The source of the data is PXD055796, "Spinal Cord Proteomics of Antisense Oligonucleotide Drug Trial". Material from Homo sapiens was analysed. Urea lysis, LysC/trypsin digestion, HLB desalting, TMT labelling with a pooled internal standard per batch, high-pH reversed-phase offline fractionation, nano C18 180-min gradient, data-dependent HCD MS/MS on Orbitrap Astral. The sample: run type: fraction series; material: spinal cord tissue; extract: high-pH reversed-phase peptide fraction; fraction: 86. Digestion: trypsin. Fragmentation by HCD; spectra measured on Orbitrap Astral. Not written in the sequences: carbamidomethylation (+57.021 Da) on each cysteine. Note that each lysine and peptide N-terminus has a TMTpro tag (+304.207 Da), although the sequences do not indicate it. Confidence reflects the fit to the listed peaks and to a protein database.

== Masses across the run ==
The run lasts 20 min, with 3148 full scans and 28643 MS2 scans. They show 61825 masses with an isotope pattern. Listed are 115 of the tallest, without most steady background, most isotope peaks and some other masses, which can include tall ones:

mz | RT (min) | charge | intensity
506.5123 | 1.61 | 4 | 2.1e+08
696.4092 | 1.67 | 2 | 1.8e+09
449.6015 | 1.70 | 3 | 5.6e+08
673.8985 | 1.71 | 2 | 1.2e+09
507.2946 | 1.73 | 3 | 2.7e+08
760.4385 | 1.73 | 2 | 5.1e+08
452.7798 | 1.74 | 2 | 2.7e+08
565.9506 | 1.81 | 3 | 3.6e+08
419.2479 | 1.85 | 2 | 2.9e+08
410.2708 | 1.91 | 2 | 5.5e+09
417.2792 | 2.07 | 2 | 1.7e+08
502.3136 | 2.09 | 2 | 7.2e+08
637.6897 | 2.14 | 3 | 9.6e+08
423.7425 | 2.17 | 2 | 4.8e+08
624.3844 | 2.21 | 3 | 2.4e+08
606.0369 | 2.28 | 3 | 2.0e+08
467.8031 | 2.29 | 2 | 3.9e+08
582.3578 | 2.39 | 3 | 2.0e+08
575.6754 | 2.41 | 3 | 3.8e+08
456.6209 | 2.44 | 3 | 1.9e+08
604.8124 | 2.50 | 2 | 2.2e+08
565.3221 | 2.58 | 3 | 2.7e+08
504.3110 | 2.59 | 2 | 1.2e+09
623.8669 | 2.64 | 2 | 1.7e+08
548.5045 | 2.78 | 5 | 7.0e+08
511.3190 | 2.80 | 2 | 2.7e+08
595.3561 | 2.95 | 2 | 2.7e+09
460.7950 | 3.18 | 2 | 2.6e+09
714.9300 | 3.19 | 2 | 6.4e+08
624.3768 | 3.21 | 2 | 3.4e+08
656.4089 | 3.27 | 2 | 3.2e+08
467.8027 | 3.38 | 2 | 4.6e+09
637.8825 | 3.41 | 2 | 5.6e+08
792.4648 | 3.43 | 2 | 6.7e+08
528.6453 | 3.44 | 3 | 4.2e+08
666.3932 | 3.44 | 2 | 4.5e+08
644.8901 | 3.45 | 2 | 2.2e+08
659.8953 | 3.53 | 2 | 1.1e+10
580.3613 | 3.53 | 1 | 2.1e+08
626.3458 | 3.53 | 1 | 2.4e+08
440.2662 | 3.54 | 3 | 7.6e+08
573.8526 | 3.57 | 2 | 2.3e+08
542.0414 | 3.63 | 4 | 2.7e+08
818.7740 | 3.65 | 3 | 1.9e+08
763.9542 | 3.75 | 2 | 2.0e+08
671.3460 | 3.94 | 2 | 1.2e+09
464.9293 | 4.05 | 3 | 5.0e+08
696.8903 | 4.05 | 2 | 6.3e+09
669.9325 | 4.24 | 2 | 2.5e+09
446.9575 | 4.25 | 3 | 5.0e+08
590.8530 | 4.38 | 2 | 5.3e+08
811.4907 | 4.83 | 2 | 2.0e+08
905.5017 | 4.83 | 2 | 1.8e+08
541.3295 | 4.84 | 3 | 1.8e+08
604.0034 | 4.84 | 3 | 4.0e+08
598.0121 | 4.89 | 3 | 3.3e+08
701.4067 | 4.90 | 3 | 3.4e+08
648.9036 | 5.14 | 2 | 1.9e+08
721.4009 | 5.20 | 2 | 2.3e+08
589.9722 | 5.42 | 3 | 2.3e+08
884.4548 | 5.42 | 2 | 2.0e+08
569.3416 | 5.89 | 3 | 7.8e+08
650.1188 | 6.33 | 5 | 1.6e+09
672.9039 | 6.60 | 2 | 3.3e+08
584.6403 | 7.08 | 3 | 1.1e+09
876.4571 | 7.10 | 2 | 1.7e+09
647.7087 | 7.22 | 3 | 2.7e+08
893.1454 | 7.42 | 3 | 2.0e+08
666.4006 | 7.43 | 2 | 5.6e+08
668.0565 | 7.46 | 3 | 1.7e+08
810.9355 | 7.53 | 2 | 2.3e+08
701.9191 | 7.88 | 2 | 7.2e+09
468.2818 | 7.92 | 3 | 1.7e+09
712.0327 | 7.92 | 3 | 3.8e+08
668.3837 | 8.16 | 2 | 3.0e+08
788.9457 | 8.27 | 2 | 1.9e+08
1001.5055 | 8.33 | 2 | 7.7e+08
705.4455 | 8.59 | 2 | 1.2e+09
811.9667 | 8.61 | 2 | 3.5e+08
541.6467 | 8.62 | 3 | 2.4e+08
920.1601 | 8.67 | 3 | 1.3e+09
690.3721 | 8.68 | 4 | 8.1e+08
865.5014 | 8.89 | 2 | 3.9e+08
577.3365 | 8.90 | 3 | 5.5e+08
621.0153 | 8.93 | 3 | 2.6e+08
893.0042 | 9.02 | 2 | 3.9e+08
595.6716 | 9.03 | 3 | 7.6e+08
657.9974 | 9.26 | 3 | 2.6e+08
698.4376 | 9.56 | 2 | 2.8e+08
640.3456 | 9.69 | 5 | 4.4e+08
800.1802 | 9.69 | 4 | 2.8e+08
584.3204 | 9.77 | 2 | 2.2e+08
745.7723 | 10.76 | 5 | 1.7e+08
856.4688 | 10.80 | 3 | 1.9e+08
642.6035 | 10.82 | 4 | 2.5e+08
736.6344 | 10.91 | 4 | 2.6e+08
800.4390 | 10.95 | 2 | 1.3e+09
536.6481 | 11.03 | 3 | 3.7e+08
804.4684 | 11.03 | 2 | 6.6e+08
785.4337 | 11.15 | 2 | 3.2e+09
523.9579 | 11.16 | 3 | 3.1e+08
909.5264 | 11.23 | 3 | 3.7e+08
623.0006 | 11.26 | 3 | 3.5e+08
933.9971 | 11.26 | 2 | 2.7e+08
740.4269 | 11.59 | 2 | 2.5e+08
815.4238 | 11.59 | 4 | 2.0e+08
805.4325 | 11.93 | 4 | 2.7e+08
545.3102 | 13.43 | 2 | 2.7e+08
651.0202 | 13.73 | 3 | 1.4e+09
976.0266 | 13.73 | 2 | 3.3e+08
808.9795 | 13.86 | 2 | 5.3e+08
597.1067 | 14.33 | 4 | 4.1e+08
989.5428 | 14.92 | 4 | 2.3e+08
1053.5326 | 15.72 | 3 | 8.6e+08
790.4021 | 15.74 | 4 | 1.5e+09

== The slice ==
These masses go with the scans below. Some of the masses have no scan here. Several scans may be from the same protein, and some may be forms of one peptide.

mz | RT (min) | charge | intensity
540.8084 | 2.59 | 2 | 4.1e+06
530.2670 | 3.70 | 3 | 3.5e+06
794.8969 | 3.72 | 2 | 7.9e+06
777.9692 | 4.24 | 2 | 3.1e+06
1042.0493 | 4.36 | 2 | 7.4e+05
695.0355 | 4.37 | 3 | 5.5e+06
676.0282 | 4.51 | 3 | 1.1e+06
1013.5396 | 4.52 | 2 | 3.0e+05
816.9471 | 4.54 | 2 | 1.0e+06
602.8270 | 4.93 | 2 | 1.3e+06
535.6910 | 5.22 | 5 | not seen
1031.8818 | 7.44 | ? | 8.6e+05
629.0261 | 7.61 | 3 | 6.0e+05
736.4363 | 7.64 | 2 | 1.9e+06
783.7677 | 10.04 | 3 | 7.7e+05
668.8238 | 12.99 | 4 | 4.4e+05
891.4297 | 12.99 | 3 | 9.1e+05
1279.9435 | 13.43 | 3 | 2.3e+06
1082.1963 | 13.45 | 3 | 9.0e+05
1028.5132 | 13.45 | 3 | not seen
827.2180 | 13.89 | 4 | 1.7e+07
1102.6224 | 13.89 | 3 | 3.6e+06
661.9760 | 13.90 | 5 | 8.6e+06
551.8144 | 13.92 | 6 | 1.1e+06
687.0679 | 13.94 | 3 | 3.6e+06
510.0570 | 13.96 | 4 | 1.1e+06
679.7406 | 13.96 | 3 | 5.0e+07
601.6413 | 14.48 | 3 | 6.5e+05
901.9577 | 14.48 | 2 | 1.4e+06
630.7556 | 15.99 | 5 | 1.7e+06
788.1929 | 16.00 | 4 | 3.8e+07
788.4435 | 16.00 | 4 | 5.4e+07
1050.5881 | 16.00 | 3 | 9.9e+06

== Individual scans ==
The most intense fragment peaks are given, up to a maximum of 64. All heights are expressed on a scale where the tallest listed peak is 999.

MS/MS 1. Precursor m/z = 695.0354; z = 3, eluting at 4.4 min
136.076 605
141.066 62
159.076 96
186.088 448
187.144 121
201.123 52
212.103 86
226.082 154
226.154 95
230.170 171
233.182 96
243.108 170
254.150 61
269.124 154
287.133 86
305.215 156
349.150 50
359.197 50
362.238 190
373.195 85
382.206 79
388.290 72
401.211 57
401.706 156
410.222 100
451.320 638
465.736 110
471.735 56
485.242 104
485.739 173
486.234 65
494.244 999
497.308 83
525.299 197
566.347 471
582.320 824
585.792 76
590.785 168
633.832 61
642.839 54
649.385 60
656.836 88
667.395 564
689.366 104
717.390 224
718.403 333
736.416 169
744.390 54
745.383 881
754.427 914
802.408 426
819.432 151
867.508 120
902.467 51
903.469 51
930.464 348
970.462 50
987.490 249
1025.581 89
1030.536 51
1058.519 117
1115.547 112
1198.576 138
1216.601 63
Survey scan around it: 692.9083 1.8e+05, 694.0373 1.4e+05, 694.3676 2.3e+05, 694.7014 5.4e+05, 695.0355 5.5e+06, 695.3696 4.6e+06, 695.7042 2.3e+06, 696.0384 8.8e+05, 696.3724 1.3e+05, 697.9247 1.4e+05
Match: GYGYGQGAGTLSTDK
Estimated probability: 99%
Ions assigned:
136.076,Y immonium
141.066,int(GT-H2O)
159.076,int(GT)
186.088,int(GQ)
201.123,int(LS)
243.108,int(GQG)
287.133,int(GAGT)
305.215,cleaved tag
349.150,int(YGQ)
362.238,b1
451.320,y1
497.308,a2
525.299,b2
566.347,y2
582.320,b3
649.385,y3-H2O
667.395,y3
689.366,prec-NH3+++
717.390,a4
736.416,y4-H2O
745.383,b4
754.427,y4
802.408,b5
867.508,y5
902.467,a6
903.469,a6 iso1
930.464,b6
970.462,b7-NH3
987.490,b7
1025.581,y7
1058.519,b8
1115.547,b9
1198.576,b10-H2O
1216.601,b10

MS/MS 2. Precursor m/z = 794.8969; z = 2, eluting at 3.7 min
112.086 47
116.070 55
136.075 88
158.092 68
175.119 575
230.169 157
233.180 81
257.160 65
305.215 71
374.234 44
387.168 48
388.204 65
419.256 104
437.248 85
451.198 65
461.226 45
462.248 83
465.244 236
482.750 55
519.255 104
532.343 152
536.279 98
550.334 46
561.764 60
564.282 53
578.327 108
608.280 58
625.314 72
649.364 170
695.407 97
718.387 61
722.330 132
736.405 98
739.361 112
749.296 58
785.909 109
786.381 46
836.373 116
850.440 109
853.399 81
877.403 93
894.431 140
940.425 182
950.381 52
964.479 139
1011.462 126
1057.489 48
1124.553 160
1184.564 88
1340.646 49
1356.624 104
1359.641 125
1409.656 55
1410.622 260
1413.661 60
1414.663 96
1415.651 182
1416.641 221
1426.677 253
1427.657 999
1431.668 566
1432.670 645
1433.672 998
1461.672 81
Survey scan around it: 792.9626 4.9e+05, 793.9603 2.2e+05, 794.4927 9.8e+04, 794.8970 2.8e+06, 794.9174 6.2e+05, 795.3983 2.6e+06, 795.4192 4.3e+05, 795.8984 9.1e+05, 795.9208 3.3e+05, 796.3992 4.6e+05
Match: CLASNNYGMVR
Estimated probability: 99%
Ions assigned:
112.086,R-NH3 immonium
136.075,Y immonium
158.092,y1-NH3
175.119,y1
257.160,y2-NH3
305.215,cleaved tag
388.204,y3-NH3
437.248,a1
451.198,int(YGMV)
462.248,y4
465.244,b1
550.334,a2
578.327,b2
608.280,y5-NH3
625.314,y5
649.364,b3
718.387,b4-H2O
722.330,y6-NH3
736.405,b4
739.361,y6
786.381,prec-NH3++
836.373,y7-NH3
850.440,b5
853.399,y7
940.425,y8
964.479,b6
1011.462,y9
1124.553,y10
1184.564,b8
1414.663,b10

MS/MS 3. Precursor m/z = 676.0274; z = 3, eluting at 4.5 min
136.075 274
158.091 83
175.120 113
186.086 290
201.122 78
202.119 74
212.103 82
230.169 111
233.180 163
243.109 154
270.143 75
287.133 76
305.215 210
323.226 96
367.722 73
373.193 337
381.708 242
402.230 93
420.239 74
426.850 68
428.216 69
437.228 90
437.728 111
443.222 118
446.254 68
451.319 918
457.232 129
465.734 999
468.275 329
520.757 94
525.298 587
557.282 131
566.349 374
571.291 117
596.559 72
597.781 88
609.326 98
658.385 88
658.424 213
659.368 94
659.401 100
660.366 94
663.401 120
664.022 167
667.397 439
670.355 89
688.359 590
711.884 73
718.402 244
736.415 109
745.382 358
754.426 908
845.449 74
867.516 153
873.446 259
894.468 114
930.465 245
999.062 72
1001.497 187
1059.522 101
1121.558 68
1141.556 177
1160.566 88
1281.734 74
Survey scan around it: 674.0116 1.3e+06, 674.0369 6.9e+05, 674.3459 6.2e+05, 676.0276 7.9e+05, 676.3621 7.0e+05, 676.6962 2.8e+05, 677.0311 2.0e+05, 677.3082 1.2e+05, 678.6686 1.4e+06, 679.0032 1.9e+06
Against scan 1, this peptide measures about 57.02 Da lighter. Recurring here: that scan's y1, y2, y3, y4 and y5. Shifted by that mass: scan 1's b2 to 468.275 (b1 here), b3 to 525.298 (b2 here), b4 to 688.359 (b3 here), b5 to 745.382 (b4 here), b6 to 873.446 (b5 here).
Match: YGYGQGAGTLSTDK
Estimated probability: 99%
Ions assigned:
136.075,Y immonium
158.091,int(GQ-CO)
186.086,int(GQ)
201.122,int(LS)
243.109,int(GQG)
287.133,int(GAGT)
305.215,cleaved tag
451.319,y1
468.275,b1
525.298,b2
566.349,y2
660.366,a3
667.397,y3
670.355,prec-NH3+++
688.359,b3
736.415,y4-H2O
745.382,b4
754.426,y4
845.449,a5
867.516,y5
873.446,b5
930.465,b6
1001.497,b7
1141.556,b9-H2O

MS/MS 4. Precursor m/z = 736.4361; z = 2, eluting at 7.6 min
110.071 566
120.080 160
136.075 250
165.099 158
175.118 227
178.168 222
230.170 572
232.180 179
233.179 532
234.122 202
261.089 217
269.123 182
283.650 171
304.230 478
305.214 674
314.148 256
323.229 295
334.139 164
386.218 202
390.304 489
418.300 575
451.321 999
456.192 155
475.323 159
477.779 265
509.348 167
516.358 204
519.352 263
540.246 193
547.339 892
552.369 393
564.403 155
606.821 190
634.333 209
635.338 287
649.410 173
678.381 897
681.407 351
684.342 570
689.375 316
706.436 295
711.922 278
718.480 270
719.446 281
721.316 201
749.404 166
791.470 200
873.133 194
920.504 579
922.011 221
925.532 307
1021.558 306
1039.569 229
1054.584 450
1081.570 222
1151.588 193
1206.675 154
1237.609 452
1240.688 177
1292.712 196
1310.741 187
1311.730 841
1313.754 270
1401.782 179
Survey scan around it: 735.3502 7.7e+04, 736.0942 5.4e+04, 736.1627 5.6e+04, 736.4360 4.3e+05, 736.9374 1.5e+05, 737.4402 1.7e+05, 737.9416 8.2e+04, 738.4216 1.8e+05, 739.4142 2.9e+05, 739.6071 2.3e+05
Match: LEMIETK
Estimated probability: 98%
Ions assigned:
305.214,cleaved tag
390.304,a1
418.300,b1
451.321,y1
519.352,a2
547.339,b2
552.369,y2
678.381,b3
681.407,y3
791.470,b4
920.504,b5
925.532,y5
1021.558,b6
1054.584,y6

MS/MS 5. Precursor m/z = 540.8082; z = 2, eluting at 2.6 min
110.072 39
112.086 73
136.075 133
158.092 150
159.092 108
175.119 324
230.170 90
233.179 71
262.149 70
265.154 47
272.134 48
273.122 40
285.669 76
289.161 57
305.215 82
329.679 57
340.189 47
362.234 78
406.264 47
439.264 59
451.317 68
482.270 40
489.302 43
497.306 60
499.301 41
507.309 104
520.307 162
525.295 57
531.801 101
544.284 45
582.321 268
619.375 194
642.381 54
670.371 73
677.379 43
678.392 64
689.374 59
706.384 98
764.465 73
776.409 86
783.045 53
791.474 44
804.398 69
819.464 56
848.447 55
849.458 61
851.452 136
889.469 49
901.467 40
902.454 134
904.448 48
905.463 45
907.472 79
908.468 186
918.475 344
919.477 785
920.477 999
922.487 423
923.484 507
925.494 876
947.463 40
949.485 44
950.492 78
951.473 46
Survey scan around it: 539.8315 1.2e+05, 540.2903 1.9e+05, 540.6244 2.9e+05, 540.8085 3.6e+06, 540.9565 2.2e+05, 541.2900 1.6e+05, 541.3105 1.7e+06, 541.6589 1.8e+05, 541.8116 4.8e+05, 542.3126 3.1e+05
Match: GYGPLGGR
Estimated probability: 95%
Ions assigned:
112.086,R-NH3 immonium
136.075,Y immonium
158.092,y1-NH3
175.119,y1
272.134,y3-NH3
289.161,y3
305.215,cleaved tag
362.234,b1
482.270,y5-NH3
497.306,a2
499.301,y5
525.295,b2
531.801,prec-H2O++
582.321,b3

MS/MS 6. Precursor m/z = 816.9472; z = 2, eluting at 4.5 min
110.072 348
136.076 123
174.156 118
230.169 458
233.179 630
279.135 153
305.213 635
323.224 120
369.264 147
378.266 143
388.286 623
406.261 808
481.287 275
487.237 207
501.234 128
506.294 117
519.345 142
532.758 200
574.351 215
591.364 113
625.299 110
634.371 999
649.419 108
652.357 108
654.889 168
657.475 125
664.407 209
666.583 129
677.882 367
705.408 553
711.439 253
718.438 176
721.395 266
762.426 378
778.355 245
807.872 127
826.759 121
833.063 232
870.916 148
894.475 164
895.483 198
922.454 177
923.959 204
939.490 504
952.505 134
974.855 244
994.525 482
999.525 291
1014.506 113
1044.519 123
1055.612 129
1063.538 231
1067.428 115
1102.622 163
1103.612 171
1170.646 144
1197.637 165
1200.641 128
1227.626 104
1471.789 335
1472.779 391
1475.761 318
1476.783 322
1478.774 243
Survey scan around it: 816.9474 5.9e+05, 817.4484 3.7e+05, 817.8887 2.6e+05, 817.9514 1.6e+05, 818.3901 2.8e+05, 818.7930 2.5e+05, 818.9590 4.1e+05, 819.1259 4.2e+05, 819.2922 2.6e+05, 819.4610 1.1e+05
Match: TIDAGCKPY
Estimated probability: 99%
Ions assigned:
136.076,Y immonium
279.135,y2
305.213,cleaved tag
378.266,a1
406.261,b1
519.345,b2
634.371,b3
677.882,b7++
705.408,b4
711.439,y3
721.395,int(AGCK)
762.426,b5
922.454,b6
999.525,y6
1227.626,y8

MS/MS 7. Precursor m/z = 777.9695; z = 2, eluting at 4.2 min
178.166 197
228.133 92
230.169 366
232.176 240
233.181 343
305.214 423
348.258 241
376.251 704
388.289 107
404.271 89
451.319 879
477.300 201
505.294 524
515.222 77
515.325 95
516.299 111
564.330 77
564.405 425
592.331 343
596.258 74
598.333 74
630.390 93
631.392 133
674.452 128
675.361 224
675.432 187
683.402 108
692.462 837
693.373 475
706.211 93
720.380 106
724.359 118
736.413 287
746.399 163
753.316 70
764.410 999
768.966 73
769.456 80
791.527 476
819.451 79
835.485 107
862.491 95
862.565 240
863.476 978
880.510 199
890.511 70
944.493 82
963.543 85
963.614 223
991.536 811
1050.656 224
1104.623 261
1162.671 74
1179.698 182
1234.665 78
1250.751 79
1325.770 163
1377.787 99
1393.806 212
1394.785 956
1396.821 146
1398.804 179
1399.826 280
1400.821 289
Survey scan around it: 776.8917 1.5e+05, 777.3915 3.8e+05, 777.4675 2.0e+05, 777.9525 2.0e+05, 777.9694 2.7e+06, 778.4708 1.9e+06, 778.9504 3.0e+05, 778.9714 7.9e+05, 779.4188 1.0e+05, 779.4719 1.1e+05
Match: AESTAVQLK
Estimated probability: 99%
Ions assigned:
228.133,int(VQ)
305.214,cleaved tag
348.258,a1
376.251,b1
451.319,y1
477.300,a2
505.294,b2
564.330,a3
564.405,y2
592.331,b3
674.452,y3-H2O
675.361,b4-H2O
675.432,y3-NH3
692.462,y3
693.373,b4
736.413,a5
746.399,b5-H2O
764.410,b5
768.966,prec-H2O++
769.456,prec-NH3++
791.527,y4
835.485,a6
862.565,y5
863.476,b6
963.543,a7
963.614,y6
991.536,b7
1050.656,y7
1104.623,b8
1162.671,y8-NH3
1179.698,y8

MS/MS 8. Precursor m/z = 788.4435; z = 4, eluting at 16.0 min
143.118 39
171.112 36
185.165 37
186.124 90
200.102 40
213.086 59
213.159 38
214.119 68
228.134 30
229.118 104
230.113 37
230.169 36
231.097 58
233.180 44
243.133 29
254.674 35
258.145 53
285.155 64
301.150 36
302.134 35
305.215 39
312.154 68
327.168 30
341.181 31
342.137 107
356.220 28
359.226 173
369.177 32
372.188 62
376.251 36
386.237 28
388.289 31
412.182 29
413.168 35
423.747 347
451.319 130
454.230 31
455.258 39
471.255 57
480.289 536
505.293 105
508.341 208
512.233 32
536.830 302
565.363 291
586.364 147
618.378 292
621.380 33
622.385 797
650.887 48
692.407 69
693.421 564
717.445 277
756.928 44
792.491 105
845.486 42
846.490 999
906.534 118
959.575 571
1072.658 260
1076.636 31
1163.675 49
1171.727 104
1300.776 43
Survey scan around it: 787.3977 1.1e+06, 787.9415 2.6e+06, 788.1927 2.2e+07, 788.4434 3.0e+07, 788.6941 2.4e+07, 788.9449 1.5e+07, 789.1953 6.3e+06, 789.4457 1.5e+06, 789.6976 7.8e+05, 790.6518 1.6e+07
Match: AELVEIIVETEAQTGVSGINVAGGGK picked at isotope +1
Estimated probability: 99%
Ions assigned:
143.118,int(GI-CO)
171.112,int(GI)
185.165,int(LV-CO)
186.124,int(NV-CO)
200.102,int(AQ)
213.086,int(ET-H2O)
213.159,int(LV)
214.119,int(NV)
228.134,int(IN)
229.118,int(VE)
230.113,int(QT)
231.097,int(ET)
243.133,int(EL)
254.674,y2++
258.145,int(TGV)
285.155,int(GIN)
301.150,int(AQT)
302.134,int(TEA)
305.215,cleaved tag
356.220,int(EII)
372.188,int(SGIN)
376.251,b1
451.319,y1
505.293,b2
508.341,y2
565.363,y3
618.378,b3
622.385,y4
693.421,y5
717.445,b4
792.491,y6
846.490,b5
906.534,y7
959.575,b6
1072.658,b7
1076.636,y9
1163.675,y10
1171.727,b8
1300.776,b9

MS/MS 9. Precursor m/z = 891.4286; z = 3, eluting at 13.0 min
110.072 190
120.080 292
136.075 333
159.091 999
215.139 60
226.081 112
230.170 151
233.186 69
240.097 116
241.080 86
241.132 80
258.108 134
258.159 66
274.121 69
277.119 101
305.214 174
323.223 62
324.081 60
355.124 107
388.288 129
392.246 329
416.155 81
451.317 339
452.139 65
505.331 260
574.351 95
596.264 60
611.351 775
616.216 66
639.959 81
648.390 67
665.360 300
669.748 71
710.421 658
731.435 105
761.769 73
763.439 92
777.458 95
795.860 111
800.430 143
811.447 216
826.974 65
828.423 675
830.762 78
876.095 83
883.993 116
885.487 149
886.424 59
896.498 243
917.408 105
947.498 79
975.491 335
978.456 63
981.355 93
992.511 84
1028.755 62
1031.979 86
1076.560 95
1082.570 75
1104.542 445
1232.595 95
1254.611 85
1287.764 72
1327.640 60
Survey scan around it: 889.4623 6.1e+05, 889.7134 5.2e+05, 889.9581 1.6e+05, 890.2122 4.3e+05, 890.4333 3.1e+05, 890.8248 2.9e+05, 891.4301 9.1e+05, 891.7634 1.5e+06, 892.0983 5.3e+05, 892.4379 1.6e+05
Match: SICYFEQENDWWVCK
Estimated probability: 99%
Ions assigned:
120.080,F immonium
136.075,Y immonium
159.091,W immonium
240.097,int(EQ-H2O)
258.108,int(EQ)
274.121,int(IC)
277.119,int(FE)
305.214,cleaved tag
392.246,b1
416.155,int(NDW)
451.317,y1
505.331,b2
611.351,y2
665.360,b3
710.421,y3
800.430,a4
828.423,b4
896.498,y4
947.498,a5
975.491,b5
1082.570,y5
1104.542,b6
1232.595,b7

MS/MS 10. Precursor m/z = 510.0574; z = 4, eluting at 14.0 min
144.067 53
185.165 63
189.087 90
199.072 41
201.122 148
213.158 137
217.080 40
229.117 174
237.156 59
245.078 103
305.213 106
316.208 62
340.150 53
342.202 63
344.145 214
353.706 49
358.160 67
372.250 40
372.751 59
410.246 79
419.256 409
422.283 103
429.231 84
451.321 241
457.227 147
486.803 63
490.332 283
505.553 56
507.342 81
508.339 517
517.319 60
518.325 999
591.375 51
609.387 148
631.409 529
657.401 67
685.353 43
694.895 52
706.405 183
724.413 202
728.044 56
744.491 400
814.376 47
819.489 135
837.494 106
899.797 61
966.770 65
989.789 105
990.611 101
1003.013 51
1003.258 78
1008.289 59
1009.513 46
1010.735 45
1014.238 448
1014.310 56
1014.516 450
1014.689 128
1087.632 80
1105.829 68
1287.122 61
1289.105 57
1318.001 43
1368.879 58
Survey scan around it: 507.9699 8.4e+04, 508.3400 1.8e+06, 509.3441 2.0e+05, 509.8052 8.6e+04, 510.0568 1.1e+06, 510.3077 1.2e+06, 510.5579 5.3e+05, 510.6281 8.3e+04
Match: NVLIVEDIIDTGK
Estimated probability: 99%
Ions assigned:
185.165,int(VL-CO)
189.087,int(DT-CO)
199.072,int(DT-H2O)
201.122,int(VE-CO)
213.158,int(VL)
217.080,int(DT)
229.117,int(VE)
245.078,int(ED)
305.213,cleaved tag
340.150,int(EDI-H2O)
342.202,int(IVE)
344.145,int(VED)
353.706,y4-H2O++
358.160,int(EDI)
410.246,y5-H2O++
419.256,b1
451.321,y1
457.227,int(IVED)
490.332,a2
505.553,prec-H2O++++
508.339,y2
518.325,b2
591.375,y3-H2O
609.387,y3
631.409,b3
694.895,y10-H2O++
706.405,y4-H2O
724.413,y4
744.491,b4
819.489,y5-H2O
837.494,y5
1087.632,b7

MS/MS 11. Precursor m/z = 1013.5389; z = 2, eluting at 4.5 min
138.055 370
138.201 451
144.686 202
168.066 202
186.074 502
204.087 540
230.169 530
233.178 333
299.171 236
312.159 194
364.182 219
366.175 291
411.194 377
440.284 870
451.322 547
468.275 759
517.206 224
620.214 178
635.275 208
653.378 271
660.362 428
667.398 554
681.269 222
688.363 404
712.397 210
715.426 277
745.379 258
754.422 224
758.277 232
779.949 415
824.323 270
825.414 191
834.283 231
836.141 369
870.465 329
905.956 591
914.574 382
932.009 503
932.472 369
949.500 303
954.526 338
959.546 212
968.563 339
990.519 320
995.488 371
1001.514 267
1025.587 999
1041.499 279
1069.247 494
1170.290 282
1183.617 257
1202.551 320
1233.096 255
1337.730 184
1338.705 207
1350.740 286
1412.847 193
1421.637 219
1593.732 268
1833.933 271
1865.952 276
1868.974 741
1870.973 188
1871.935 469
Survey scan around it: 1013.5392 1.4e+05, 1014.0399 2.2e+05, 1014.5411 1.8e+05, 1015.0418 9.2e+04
The same neutral mass as scan 3, in a different charge state and at about the same time. The peaks in common include scan 3's b1, b3, b4, b7, y1, y3 and y4.
Match: YGYGQGAGTLSTDK
Estimated probability: 99%
Ions assigned:
440.284,a1
451.322,y1
468.275,b1
660.362,a3
667.398,y3
688.363,b3
745.379,b4
754.422,y4
968.563,y6
1001.514,b7
1025.587,y7
1041.499,b8-NH3
1338.705,y11

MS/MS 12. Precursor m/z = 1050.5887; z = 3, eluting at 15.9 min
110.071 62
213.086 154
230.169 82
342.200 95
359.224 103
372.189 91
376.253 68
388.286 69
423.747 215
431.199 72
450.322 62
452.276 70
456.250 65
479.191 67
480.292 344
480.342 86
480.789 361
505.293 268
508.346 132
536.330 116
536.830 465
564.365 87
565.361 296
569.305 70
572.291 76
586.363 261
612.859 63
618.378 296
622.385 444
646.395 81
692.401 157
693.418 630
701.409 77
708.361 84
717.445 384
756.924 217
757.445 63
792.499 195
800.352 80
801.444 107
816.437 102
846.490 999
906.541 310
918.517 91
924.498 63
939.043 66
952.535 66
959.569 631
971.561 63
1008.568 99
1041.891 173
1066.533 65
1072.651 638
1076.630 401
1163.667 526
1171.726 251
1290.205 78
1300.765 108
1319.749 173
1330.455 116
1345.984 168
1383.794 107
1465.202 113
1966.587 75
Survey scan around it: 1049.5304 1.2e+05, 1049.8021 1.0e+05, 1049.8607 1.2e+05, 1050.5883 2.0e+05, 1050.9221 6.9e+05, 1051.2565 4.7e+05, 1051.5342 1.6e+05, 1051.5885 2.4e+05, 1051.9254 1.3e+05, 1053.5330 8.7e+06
Match: AELVEIIVETEAQTGVSGINVAGGGK
Estimated probability: 99%
Ions assigned:
342.200,int(ELV)
372.189,int(SGIN)
376.253,b1
505.293,b2
508.346,y2
565.361,y3
618.378,b3
622.385,y4
693.418,y5
717.445,b4
792.499,y6
801.444,y15-H2O++
846.490,b5
906.541,y7
959.569,b6
1072.651,b7
1076.630,y9
1163.667,y10
1171.726,b8
1300.765,b9
1319.749,y12
1383.794,b10-H2O

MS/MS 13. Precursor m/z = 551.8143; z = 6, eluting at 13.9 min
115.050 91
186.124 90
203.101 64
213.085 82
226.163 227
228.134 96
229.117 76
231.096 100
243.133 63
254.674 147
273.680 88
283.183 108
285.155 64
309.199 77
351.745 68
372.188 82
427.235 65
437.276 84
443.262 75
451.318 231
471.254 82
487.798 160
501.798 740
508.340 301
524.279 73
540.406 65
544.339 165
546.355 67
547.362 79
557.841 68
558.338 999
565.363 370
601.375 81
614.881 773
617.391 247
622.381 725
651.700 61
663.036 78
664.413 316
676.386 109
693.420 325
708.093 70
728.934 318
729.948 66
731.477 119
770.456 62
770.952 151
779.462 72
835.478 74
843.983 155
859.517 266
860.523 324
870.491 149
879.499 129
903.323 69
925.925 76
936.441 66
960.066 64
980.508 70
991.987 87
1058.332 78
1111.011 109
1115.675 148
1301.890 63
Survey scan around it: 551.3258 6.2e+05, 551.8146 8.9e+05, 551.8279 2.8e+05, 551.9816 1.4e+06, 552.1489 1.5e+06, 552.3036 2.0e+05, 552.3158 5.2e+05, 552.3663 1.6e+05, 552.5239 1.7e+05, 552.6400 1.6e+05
Against scan 12, the neutral mass is about 156.10 Da heavier. Shared peaks include scan 12's y2, y3, y4 and y5. Shifted by that mass: scan 12's b6 to 1115.675 (b7 here).
Match: RAELVEIIVETEAQTGVSGINVAGGGK
Estimated probability: 99%
Ions assigned:
115.050,int(GG)
203.101,int(ET-CO)
213.085,int(ET-H2O)
226.163,y1++
228.134,int(IN)
229.117,int(VE)
231.096,int(ET)
243.133,int(EL)
254.674,y2++
283.183,y3++
285.155,int(GIN)
372.188,int(SGIN)
437.276,b5++
451.318,y1
501.798,b6++
508.340,y2
558.338,b7++
565.363,y3
614.881,b8++
622.381,y4
664.413,b9++
676.386,y5-NH3
693.420,y5
728.934,b10++
770.456,b11-H2O++
770.952,b11-NH3++
779.462,b11++
835.478,b12-NH3++
843.983,b12++
870.491,b13-H2O++
879.499,b13++
1115.675,b7

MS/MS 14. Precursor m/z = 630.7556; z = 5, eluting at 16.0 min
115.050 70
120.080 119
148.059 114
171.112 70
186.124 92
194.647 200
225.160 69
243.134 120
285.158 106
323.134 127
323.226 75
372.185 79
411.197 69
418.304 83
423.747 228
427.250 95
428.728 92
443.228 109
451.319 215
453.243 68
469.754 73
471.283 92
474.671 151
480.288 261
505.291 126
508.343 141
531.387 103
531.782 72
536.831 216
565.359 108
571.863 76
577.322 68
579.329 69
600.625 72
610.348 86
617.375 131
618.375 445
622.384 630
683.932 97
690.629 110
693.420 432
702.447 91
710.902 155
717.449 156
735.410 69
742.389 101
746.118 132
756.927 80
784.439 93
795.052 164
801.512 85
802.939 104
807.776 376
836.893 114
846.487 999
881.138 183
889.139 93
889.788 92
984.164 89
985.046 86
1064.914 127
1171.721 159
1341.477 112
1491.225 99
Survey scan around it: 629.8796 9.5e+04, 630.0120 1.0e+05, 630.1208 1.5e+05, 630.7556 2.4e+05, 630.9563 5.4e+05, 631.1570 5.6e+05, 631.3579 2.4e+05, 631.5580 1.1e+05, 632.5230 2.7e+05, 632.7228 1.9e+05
The same neutral mass as scan 12, at another charge and at about the same time. Shared peaks include scan 12's b3, b4, b5, b8, y2, y3, y4 and y5.
Match: AELVEIIVETEAQTGVSGINVAGGGK
Estimated probability: 90%
Ions assigned:
372.185,int(SGIN)
451.319,y1
505.291,b2
508.343,y2
565.359,y3
618.375,b3
622.384,y4
693.420,y5
710.902,y13++
717.449,b4
846.487,b5
1171.721,b8

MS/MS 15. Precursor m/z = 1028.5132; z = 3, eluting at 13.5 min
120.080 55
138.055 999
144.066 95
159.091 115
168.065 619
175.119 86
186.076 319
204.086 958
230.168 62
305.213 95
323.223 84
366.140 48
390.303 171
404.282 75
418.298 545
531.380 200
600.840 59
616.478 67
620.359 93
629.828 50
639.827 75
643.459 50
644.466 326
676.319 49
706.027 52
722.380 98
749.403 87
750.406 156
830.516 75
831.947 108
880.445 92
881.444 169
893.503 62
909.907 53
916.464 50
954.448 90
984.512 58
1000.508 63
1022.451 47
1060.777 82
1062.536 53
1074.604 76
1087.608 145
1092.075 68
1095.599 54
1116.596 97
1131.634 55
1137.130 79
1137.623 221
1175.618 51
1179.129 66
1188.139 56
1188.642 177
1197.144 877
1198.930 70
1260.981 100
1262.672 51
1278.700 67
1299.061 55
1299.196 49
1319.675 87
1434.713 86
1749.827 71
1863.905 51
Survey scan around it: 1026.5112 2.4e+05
Match: ILIWEDGSLEINN[+892.3172]ITR picked at isotope +1
Estimated probability: 90%
Ions assigned:
138.055,HexNAc fragment oxonium
144.066,HexNAc fragment oxonium
159.091,W immonium
168.065,HexNAc-2H2O oxonium
175.119,y1
186.076,HexNAc-H2O oxonium
204.086,HexNAc oxonium
305.213,cleaved tag
366.140,HexHexNAc oxonium
390.303,a1
418.298,b1
531.380,b2
616.478,a3
644.466,b3
1074.604,b6
1095.599,Y0++
1116.596,y10
1131.634,b7
1197.144,Y1++

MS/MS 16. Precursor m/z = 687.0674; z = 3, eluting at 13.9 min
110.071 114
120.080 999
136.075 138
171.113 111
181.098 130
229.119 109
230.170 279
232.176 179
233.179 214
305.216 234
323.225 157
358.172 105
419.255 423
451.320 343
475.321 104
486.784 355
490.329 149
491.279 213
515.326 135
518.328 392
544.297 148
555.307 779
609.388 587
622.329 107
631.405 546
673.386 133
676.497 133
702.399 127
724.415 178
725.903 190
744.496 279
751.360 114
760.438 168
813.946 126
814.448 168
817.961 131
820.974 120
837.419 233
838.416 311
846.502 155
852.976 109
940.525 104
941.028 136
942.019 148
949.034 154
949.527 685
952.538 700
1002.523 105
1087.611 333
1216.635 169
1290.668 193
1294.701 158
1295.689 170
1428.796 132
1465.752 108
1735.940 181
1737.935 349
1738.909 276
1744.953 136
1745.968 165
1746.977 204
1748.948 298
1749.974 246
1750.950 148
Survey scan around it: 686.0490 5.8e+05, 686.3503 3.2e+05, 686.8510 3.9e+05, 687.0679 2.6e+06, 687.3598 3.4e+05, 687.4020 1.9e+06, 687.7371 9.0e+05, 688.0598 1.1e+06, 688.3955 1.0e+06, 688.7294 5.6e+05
Against scan 10, the neutral mass is about 21.98 Da heavier. Shared peaks include that scan's b1, b2, b3, b4, b7, y1 and y3.
Match: NVLIVEDIIDTGK, carrying a sodium ion in place of a proton (+21.982 Da) at an undetermined site
Estimated probability: 90%
Ions assigned:
305.216,cleaved tag
419.255,b1
451.320,y1
486.784,y6++
490.329,a2
518.328,b2
544.297,y7++
609.388,y3
631.405,b3
744.496,b4
820.974,y12++
1087.611,b7
1216.635,y8
1428.796,y10

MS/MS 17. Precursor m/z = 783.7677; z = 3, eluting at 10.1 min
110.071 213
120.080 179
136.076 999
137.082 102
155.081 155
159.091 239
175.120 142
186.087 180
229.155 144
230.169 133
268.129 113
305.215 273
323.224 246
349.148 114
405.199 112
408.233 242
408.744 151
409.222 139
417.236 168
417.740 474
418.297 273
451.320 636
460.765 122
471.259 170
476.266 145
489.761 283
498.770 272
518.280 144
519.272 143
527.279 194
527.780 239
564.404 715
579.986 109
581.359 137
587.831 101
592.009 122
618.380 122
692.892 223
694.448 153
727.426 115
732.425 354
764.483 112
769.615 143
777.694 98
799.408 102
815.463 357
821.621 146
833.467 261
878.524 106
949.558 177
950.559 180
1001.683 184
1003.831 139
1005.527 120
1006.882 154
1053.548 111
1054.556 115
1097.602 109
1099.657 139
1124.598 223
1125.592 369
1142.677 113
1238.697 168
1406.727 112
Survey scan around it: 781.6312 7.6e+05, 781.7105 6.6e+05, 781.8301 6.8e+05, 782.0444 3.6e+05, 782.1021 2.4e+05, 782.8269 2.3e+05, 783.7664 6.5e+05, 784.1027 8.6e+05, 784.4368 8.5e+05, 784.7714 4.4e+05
Match: IAENTYGAIYANAELK
Estimated probability: 99%
Ions assigned:
136.076,Y immonium
305.215,cleaved tag
349.148,int(YAN)
418.297,b1
451.320,y1
564.404,y2
618.380,b3
732.425,b4
764.483,y4
815.463,b5-H2O
833.467,b5
878.524,y5
949.558,y6
950.559,y6 iso1
1053.548,b7
1054.556,b7 iso1
1124.598,b8

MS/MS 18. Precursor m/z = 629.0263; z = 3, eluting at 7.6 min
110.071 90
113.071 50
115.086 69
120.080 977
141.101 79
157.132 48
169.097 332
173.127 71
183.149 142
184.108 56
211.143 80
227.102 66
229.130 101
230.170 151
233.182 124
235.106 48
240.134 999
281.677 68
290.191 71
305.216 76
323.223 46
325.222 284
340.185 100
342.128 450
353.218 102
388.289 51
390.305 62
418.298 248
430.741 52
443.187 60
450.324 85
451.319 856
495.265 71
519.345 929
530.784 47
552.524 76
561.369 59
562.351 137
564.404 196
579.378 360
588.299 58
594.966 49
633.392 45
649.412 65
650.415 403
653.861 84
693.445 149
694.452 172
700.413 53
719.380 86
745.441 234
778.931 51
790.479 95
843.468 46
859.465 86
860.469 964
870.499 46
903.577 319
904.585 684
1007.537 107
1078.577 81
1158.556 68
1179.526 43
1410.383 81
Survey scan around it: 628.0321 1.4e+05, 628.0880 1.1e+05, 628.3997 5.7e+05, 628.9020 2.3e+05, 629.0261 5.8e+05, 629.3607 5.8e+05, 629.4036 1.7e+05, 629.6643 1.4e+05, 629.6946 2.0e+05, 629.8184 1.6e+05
Match: LTPEDFARAQK picked at isotope +1
Estimated probability: 90%
Ions assigned:
120.080,F immonium
227.102,int(PE)
281.677,y2-NH3++
290.191,y2++
305.216,cleaved tag
342.128,int(PED)
390.305,a1
418.298,b1
451.319,y1
519.345,b2
561.369,y2-H2O
562.351,y2-NH3
579.378,y2
633.392,y3-NH3
650.415,y3
745.441,b4
860.469,b5
1007.537,b6
1078.577,b7

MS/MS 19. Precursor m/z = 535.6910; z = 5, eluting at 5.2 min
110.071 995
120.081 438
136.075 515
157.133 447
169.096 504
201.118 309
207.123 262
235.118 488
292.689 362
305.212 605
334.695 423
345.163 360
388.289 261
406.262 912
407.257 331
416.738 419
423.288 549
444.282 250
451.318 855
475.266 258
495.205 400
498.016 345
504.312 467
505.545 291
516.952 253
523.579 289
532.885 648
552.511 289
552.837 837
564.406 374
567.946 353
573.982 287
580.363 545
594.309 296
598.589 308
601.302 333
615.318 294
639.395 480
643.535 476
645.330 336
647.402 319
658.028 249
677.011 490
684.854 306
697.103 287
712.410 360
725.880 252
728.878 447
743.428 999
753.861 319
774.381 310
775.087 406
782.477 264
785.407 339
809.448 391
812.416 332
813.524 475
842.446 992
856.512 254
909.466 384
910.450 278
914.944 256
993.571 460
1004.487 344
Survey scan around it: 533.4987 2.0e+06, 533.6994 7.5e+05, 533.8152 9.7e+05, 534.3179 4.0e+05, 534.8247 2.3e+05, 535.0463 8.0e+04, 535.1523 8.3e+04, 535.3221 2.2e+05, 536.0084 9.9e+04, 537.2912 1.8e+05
Match: TQIAICPNNHEVHIYEK
Estimated probability: 99%
Ions assigned:
110.071,H immonium
136.075,Y immonium
305.212,cleaved tag
345.163,int(AIC)
406.262,b1
451.318,y1
580.363,y2
647.402,b3
743.428,y3
785.407,y10-NH3++
813.524,b5-H2O
842.446,y11++
856.512,y4
993.571,y5

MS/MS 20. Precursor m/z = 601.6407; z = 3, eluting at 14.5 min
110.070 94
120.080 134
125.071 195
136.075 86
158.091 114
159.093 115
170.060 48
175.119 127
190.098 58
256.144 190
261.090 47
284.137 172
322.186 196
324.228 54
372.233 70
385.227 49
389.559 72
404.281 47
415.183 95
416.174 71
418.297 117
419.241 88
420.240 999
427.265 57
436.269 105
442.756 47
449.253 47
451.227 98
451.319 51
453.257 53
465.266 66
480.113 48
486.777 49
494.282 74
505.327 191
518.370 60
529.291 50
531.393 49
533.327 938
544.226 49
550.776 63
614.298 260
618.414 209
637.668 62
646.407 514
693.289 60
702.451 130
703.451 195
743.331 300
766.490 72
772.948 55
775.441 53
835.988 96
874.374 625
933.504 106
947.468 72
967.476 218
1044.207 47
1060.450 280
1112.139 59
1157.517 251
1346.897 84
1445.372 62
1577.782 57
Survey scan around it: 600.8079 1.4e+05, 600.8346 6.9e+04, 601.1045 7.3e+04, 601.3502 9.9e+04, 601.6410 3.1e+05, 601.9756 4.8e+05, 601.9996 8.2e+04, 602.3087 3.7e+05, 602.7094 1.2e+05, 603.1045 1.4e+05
Match: DLIPWMEYEFR
Estimated probability: 99%
Ions assigned:
120.080,F immonium
136.075,Y immonium
158.091,y1-NH3
159.093,W immonium
175.119,y1
256.144,int(PW-CO)
261.090,int(ME)
284.137,int(PW)
322.186,y2
324.228,int(LIP)
420.240,b1
451.227,y3
505.327,a2
533.327,b2
614.298,y4
618.414,a3
646.407,b3
743.331,y5
874.374,y6
1060.450,y7
1157.517,y8

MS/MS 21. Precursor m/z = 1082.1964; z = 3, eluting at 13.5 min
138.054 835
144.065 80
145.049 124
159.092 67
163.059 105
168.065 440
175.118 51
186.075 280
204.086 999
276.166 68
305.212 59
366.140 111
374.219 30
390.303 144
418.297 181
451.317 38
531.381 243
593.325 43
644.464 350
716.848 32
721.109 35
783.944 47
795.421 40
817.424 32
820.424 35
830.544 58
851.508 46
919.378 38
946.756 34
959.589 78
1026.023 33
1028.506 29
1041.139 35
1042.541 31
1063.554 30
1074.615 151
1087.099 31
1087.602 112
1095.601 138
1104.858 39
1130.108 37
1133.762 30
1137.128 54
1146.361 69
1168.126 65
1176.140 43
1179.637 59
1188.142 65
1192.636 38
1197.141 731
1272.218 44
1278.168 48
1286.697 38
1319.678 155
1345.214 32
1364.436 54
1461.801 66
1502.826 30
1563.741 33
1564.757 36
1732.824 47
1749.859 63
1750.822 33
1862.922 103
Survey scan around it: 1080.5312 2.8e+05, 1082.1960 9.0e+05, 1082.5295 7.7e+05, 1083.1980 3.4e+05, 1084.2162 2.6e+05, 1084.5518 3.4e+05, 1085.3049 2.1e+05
Match: ILIWEDGSLEINN[+1054.3700]ITR
Estimated probability: 90%
Ions assigned:
138.054,HexNAc fragment oxonium
144.065,HexNAc fragment oxonium
159.092,W immonium
168.065,HexNAc-2H2O oxonium
175.118,y1
186.075,HexNAc-H2O oxonium
204.086,HexNAc oxonium
276.166,y2
305.212,cleaved tag
366.140,HexHexNAc oxonium
390.303,a1
418.297,b1
531.381,b2
644.464,b3
830.544,b4
959.589,b5
1042.541,y9-NH3
1074.615,b6
1095.601,Y0++
1197.141,Y1++

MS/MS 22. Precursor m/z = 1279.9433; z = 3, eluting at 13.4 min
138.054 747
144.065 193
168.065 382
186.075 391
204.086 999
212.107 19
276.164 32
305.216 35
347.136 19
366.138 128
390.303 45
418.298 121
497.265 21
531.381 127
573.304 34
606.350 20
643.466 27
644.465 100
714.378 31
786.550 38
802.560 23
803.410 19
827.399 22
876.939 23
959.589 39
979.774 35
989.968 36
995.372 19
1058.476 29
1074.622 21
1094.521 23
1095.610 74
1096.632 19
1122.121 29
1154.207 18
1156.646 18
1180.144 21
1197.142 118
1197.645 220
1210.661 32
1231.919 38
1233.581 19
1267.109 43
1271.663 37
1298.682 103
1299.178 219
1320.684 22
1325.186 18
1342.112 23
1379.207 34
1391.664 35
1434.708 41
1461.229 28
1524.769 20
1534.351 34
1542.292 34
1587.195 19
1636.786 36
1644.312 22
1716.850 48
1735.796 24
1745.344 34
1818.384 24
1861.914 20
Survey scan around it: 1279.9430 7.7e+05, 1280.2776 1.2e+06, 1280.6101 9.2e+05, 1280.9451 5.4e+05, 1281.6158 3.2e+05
Match: ILIWEDGSLEINNITR, glycosylated (about 1648 Da of glycan, composition uncertain)
Estimated probability: 90%
Ions assigned:
138.054,HexNAc fragment oxonium
144.065,HexNAc fragment oxonium
168.065,HexNAc-2H2O oxonium
186.075,HexNAc-H2O oxonium
204.086,HexNAc oxonium
276.164,y2
305.216,cleaved tag
366.138,HexHexNAc oxonium
390.303,a1
418.298,b1
531.381,b2
644.465,b3
959.589,b5
1074.622,b6
1095.610,Y0++
1197.142,Y1++
1197.645,Y1++ iso1
1298.682,Y2++
1299.178,Y2++ iso1

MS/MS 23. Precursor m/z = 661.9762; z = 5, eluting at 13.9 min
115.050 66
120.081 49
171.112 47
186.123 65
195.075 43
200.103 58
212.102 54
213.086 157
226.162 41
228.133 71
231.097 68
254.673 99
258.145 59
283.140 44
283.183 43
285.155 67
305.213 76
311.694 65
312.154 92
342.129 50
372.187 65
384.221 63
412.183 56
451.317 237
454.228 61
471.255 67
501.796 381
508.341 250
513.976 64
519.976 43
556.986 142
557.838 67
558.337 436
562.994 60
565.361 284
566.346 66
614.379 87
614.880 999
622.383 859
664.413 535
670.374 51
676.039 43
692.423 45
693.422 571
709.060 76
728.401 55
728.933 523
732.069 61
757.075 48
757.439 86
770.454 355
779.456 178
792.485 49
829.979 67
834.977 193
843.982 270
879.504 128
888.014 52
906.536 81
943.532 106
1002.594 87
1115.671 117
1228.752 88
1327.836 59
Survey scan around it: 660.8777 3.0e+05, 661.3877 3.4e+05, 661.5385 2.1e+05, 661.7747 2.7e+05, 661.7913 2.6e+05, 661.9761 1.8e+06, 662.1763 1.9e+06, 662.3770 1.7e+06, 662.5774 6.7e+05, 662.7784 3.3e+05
The same neutral mass as scan 13, at another charge and at about the same time. Shared peaks include scan 13's y1, y1++, y2, y2++, y3, y3++, y4 and y5.
Match: RAELVEIIVETEAQTGVSGINVAGGGK
Estimated probability: 99%
Ions assigned:
115.050,int(GG)
171.112,int(GI)
200.103,int(AQ)
213.086,int(ET-H2O)
226.162,y1++
228.133,int(IN)
231.097,int(ET)
254.673,y2++
258.145,int(TGV)
283.183,y3++
285.155,int(GIN)
305.213,cleaved tag
311.694,y4++
372.187,int(SGIN)
384.221,int(GINV)
451.317,y1
501.796,b6++
508.341,y2
558.337,b7++
565.361,y3
614.880,b8++
622.383,y4
664.413,b9++
693.422,y5
728.933,b10++
757.439,b4-NH3
770.454,b11-H2O++
779.456,b11++
792.485,y6
834.977,b12-H2O++
843.982,b12++
879.504,b13++
906.536,y7
943.532,b14++
1002.594,b6
1115.671,b7
1228.752,b8
1327.836,b9

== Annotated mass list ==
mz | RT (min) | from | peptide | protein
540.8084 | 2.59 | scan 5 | GYGPLGGR | HAPLN2
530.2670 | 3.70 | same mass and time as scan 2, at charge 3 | CLASNNYGMVR | CNTN1
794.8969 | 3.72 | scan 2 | CLASNNYGMVR | CNTN1
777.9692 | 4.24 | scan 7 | AESTAVQLK | PRX
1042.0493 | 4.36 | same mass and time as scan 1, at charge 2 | GYGYGQGAGTLSTDK | CSRP1
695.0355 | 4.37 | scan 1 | GYGYGQGAGTLSTDK | CSRP1
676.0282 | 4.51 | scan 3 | YGYGQGAGTLSTDK | CSRP1
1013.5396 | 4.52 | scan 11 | YGYGQGAGTLSTDK | CSRP1
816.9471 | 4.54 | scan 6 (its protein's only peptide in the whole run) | TIDAGCKPY | MAP2K6 (rests on one peptide)
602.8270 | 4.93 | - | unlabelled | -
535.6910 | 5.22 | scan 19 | TQIAICPNNHEVHIYEK | ARPC1B
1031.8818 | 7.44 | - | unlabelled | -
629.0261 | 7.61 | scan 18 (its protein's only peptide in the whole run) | LTPEDFARAQK picked at isotope +1 | VTA1 (rests on one peptide)
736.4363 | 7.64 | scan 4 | LEMIETK | PRX (or a close relative)
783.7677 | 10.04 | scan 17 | IAENTYGAIYANAELK | CNTN1
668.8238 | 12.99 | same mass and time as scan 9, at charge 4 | SICYFEQENDWWVCK | ARPC1B
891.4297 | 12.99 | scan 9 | SICYFEQENDWWVCK | ARPC1B
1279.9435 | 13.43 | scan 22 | ILIWEDGSLEINNITR plus an N-glycan near 1648 Da; its composition is open | CNTN1
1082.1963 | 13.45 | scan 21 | ILIWEDGSLEINN[+1054.3700]ITR | CNTN1
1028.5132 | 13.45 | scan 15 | ILIWEDGSLEINN[+892.3172]ITR picked at isotope +1 | CNTN1
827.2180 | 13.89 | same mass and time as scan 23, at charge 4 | RAELVEIIVETEAQTGVSGINVAGGGK | PRX
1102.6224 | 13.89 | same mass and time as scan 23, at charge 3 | RAELVEIIVETEAQTGVSGINVAGGGK | PRX
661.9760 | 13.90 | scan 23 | RAELVEIIVETEAQTGVSGINVAGGGK | PRX
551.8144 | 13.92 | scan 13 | RAELVEIIVETEAQTGVSGINVAGGGK | PRX
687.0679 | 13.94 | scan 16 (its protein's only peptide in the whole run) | NVLIVEDIIDTGK, carrying a sodium ion in place of a proton (+21.982 Da) at an undetermined site | HPRT1 (rests on one peptide)
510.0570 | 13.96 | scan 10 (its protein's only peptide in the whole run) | NVLIVEDIIDTGK | HPRT1 (rests on one peptide)
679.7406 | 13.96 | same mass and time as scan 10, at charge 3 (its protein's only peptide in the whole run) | NVLIVEDIIDTGK | HPRT1 (rests on one peptide)
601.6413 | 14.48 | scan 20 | DLIPWMEYEFR | CNTN1
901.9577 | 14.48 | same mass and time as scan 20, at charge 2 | DLIPWMEYEFR | CNTN1
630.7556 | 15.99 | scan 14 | AELVEIIVETEAQTGVSGINVAGGGK | PRX
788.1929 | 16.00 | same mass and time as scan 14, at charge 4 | AELVEIIVETEAQTGVSGINVAGGGK | PRX
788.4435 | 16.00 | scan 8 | AELVEIIVETEAQTGVSGINVAGGGK picked at isotope +1 | PRX
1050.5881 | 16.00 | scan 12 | AELVEIIVETEAQTGVSGINVAGGGK | PRX

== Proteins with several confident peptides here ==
- Scans 1, 3 and 11: 2 peptides of Cysteine and glycine-rich protein 1 (CSRP1, P21291). These scans cover residues 70-84 of its 193 residues.
- Scans 2, 15, 17, 20, 21 and 22: 4 peptides of Contactin-1 (CNTN1, Q12860). These scans cover residues 114-124, 392-407, 461-476 and 670-680 of its 1018 residues.
- Scans 4, 7, 8, 12, 13, 14 and 23: 4 peptides of Periaxin (PRX, Q9BXM0). These scans cover residues 13-39, 918-924 and 1087-1095 of its 1461 residues. 1 of the peptides could also come from a close relative.
- Scans 9 and 19: 2 peptides of Actin-related protein 2/3 complex subunit 1B (ARPC1B, O15143). These scans cover residues 21-37 and 121-135 of its 372 residues.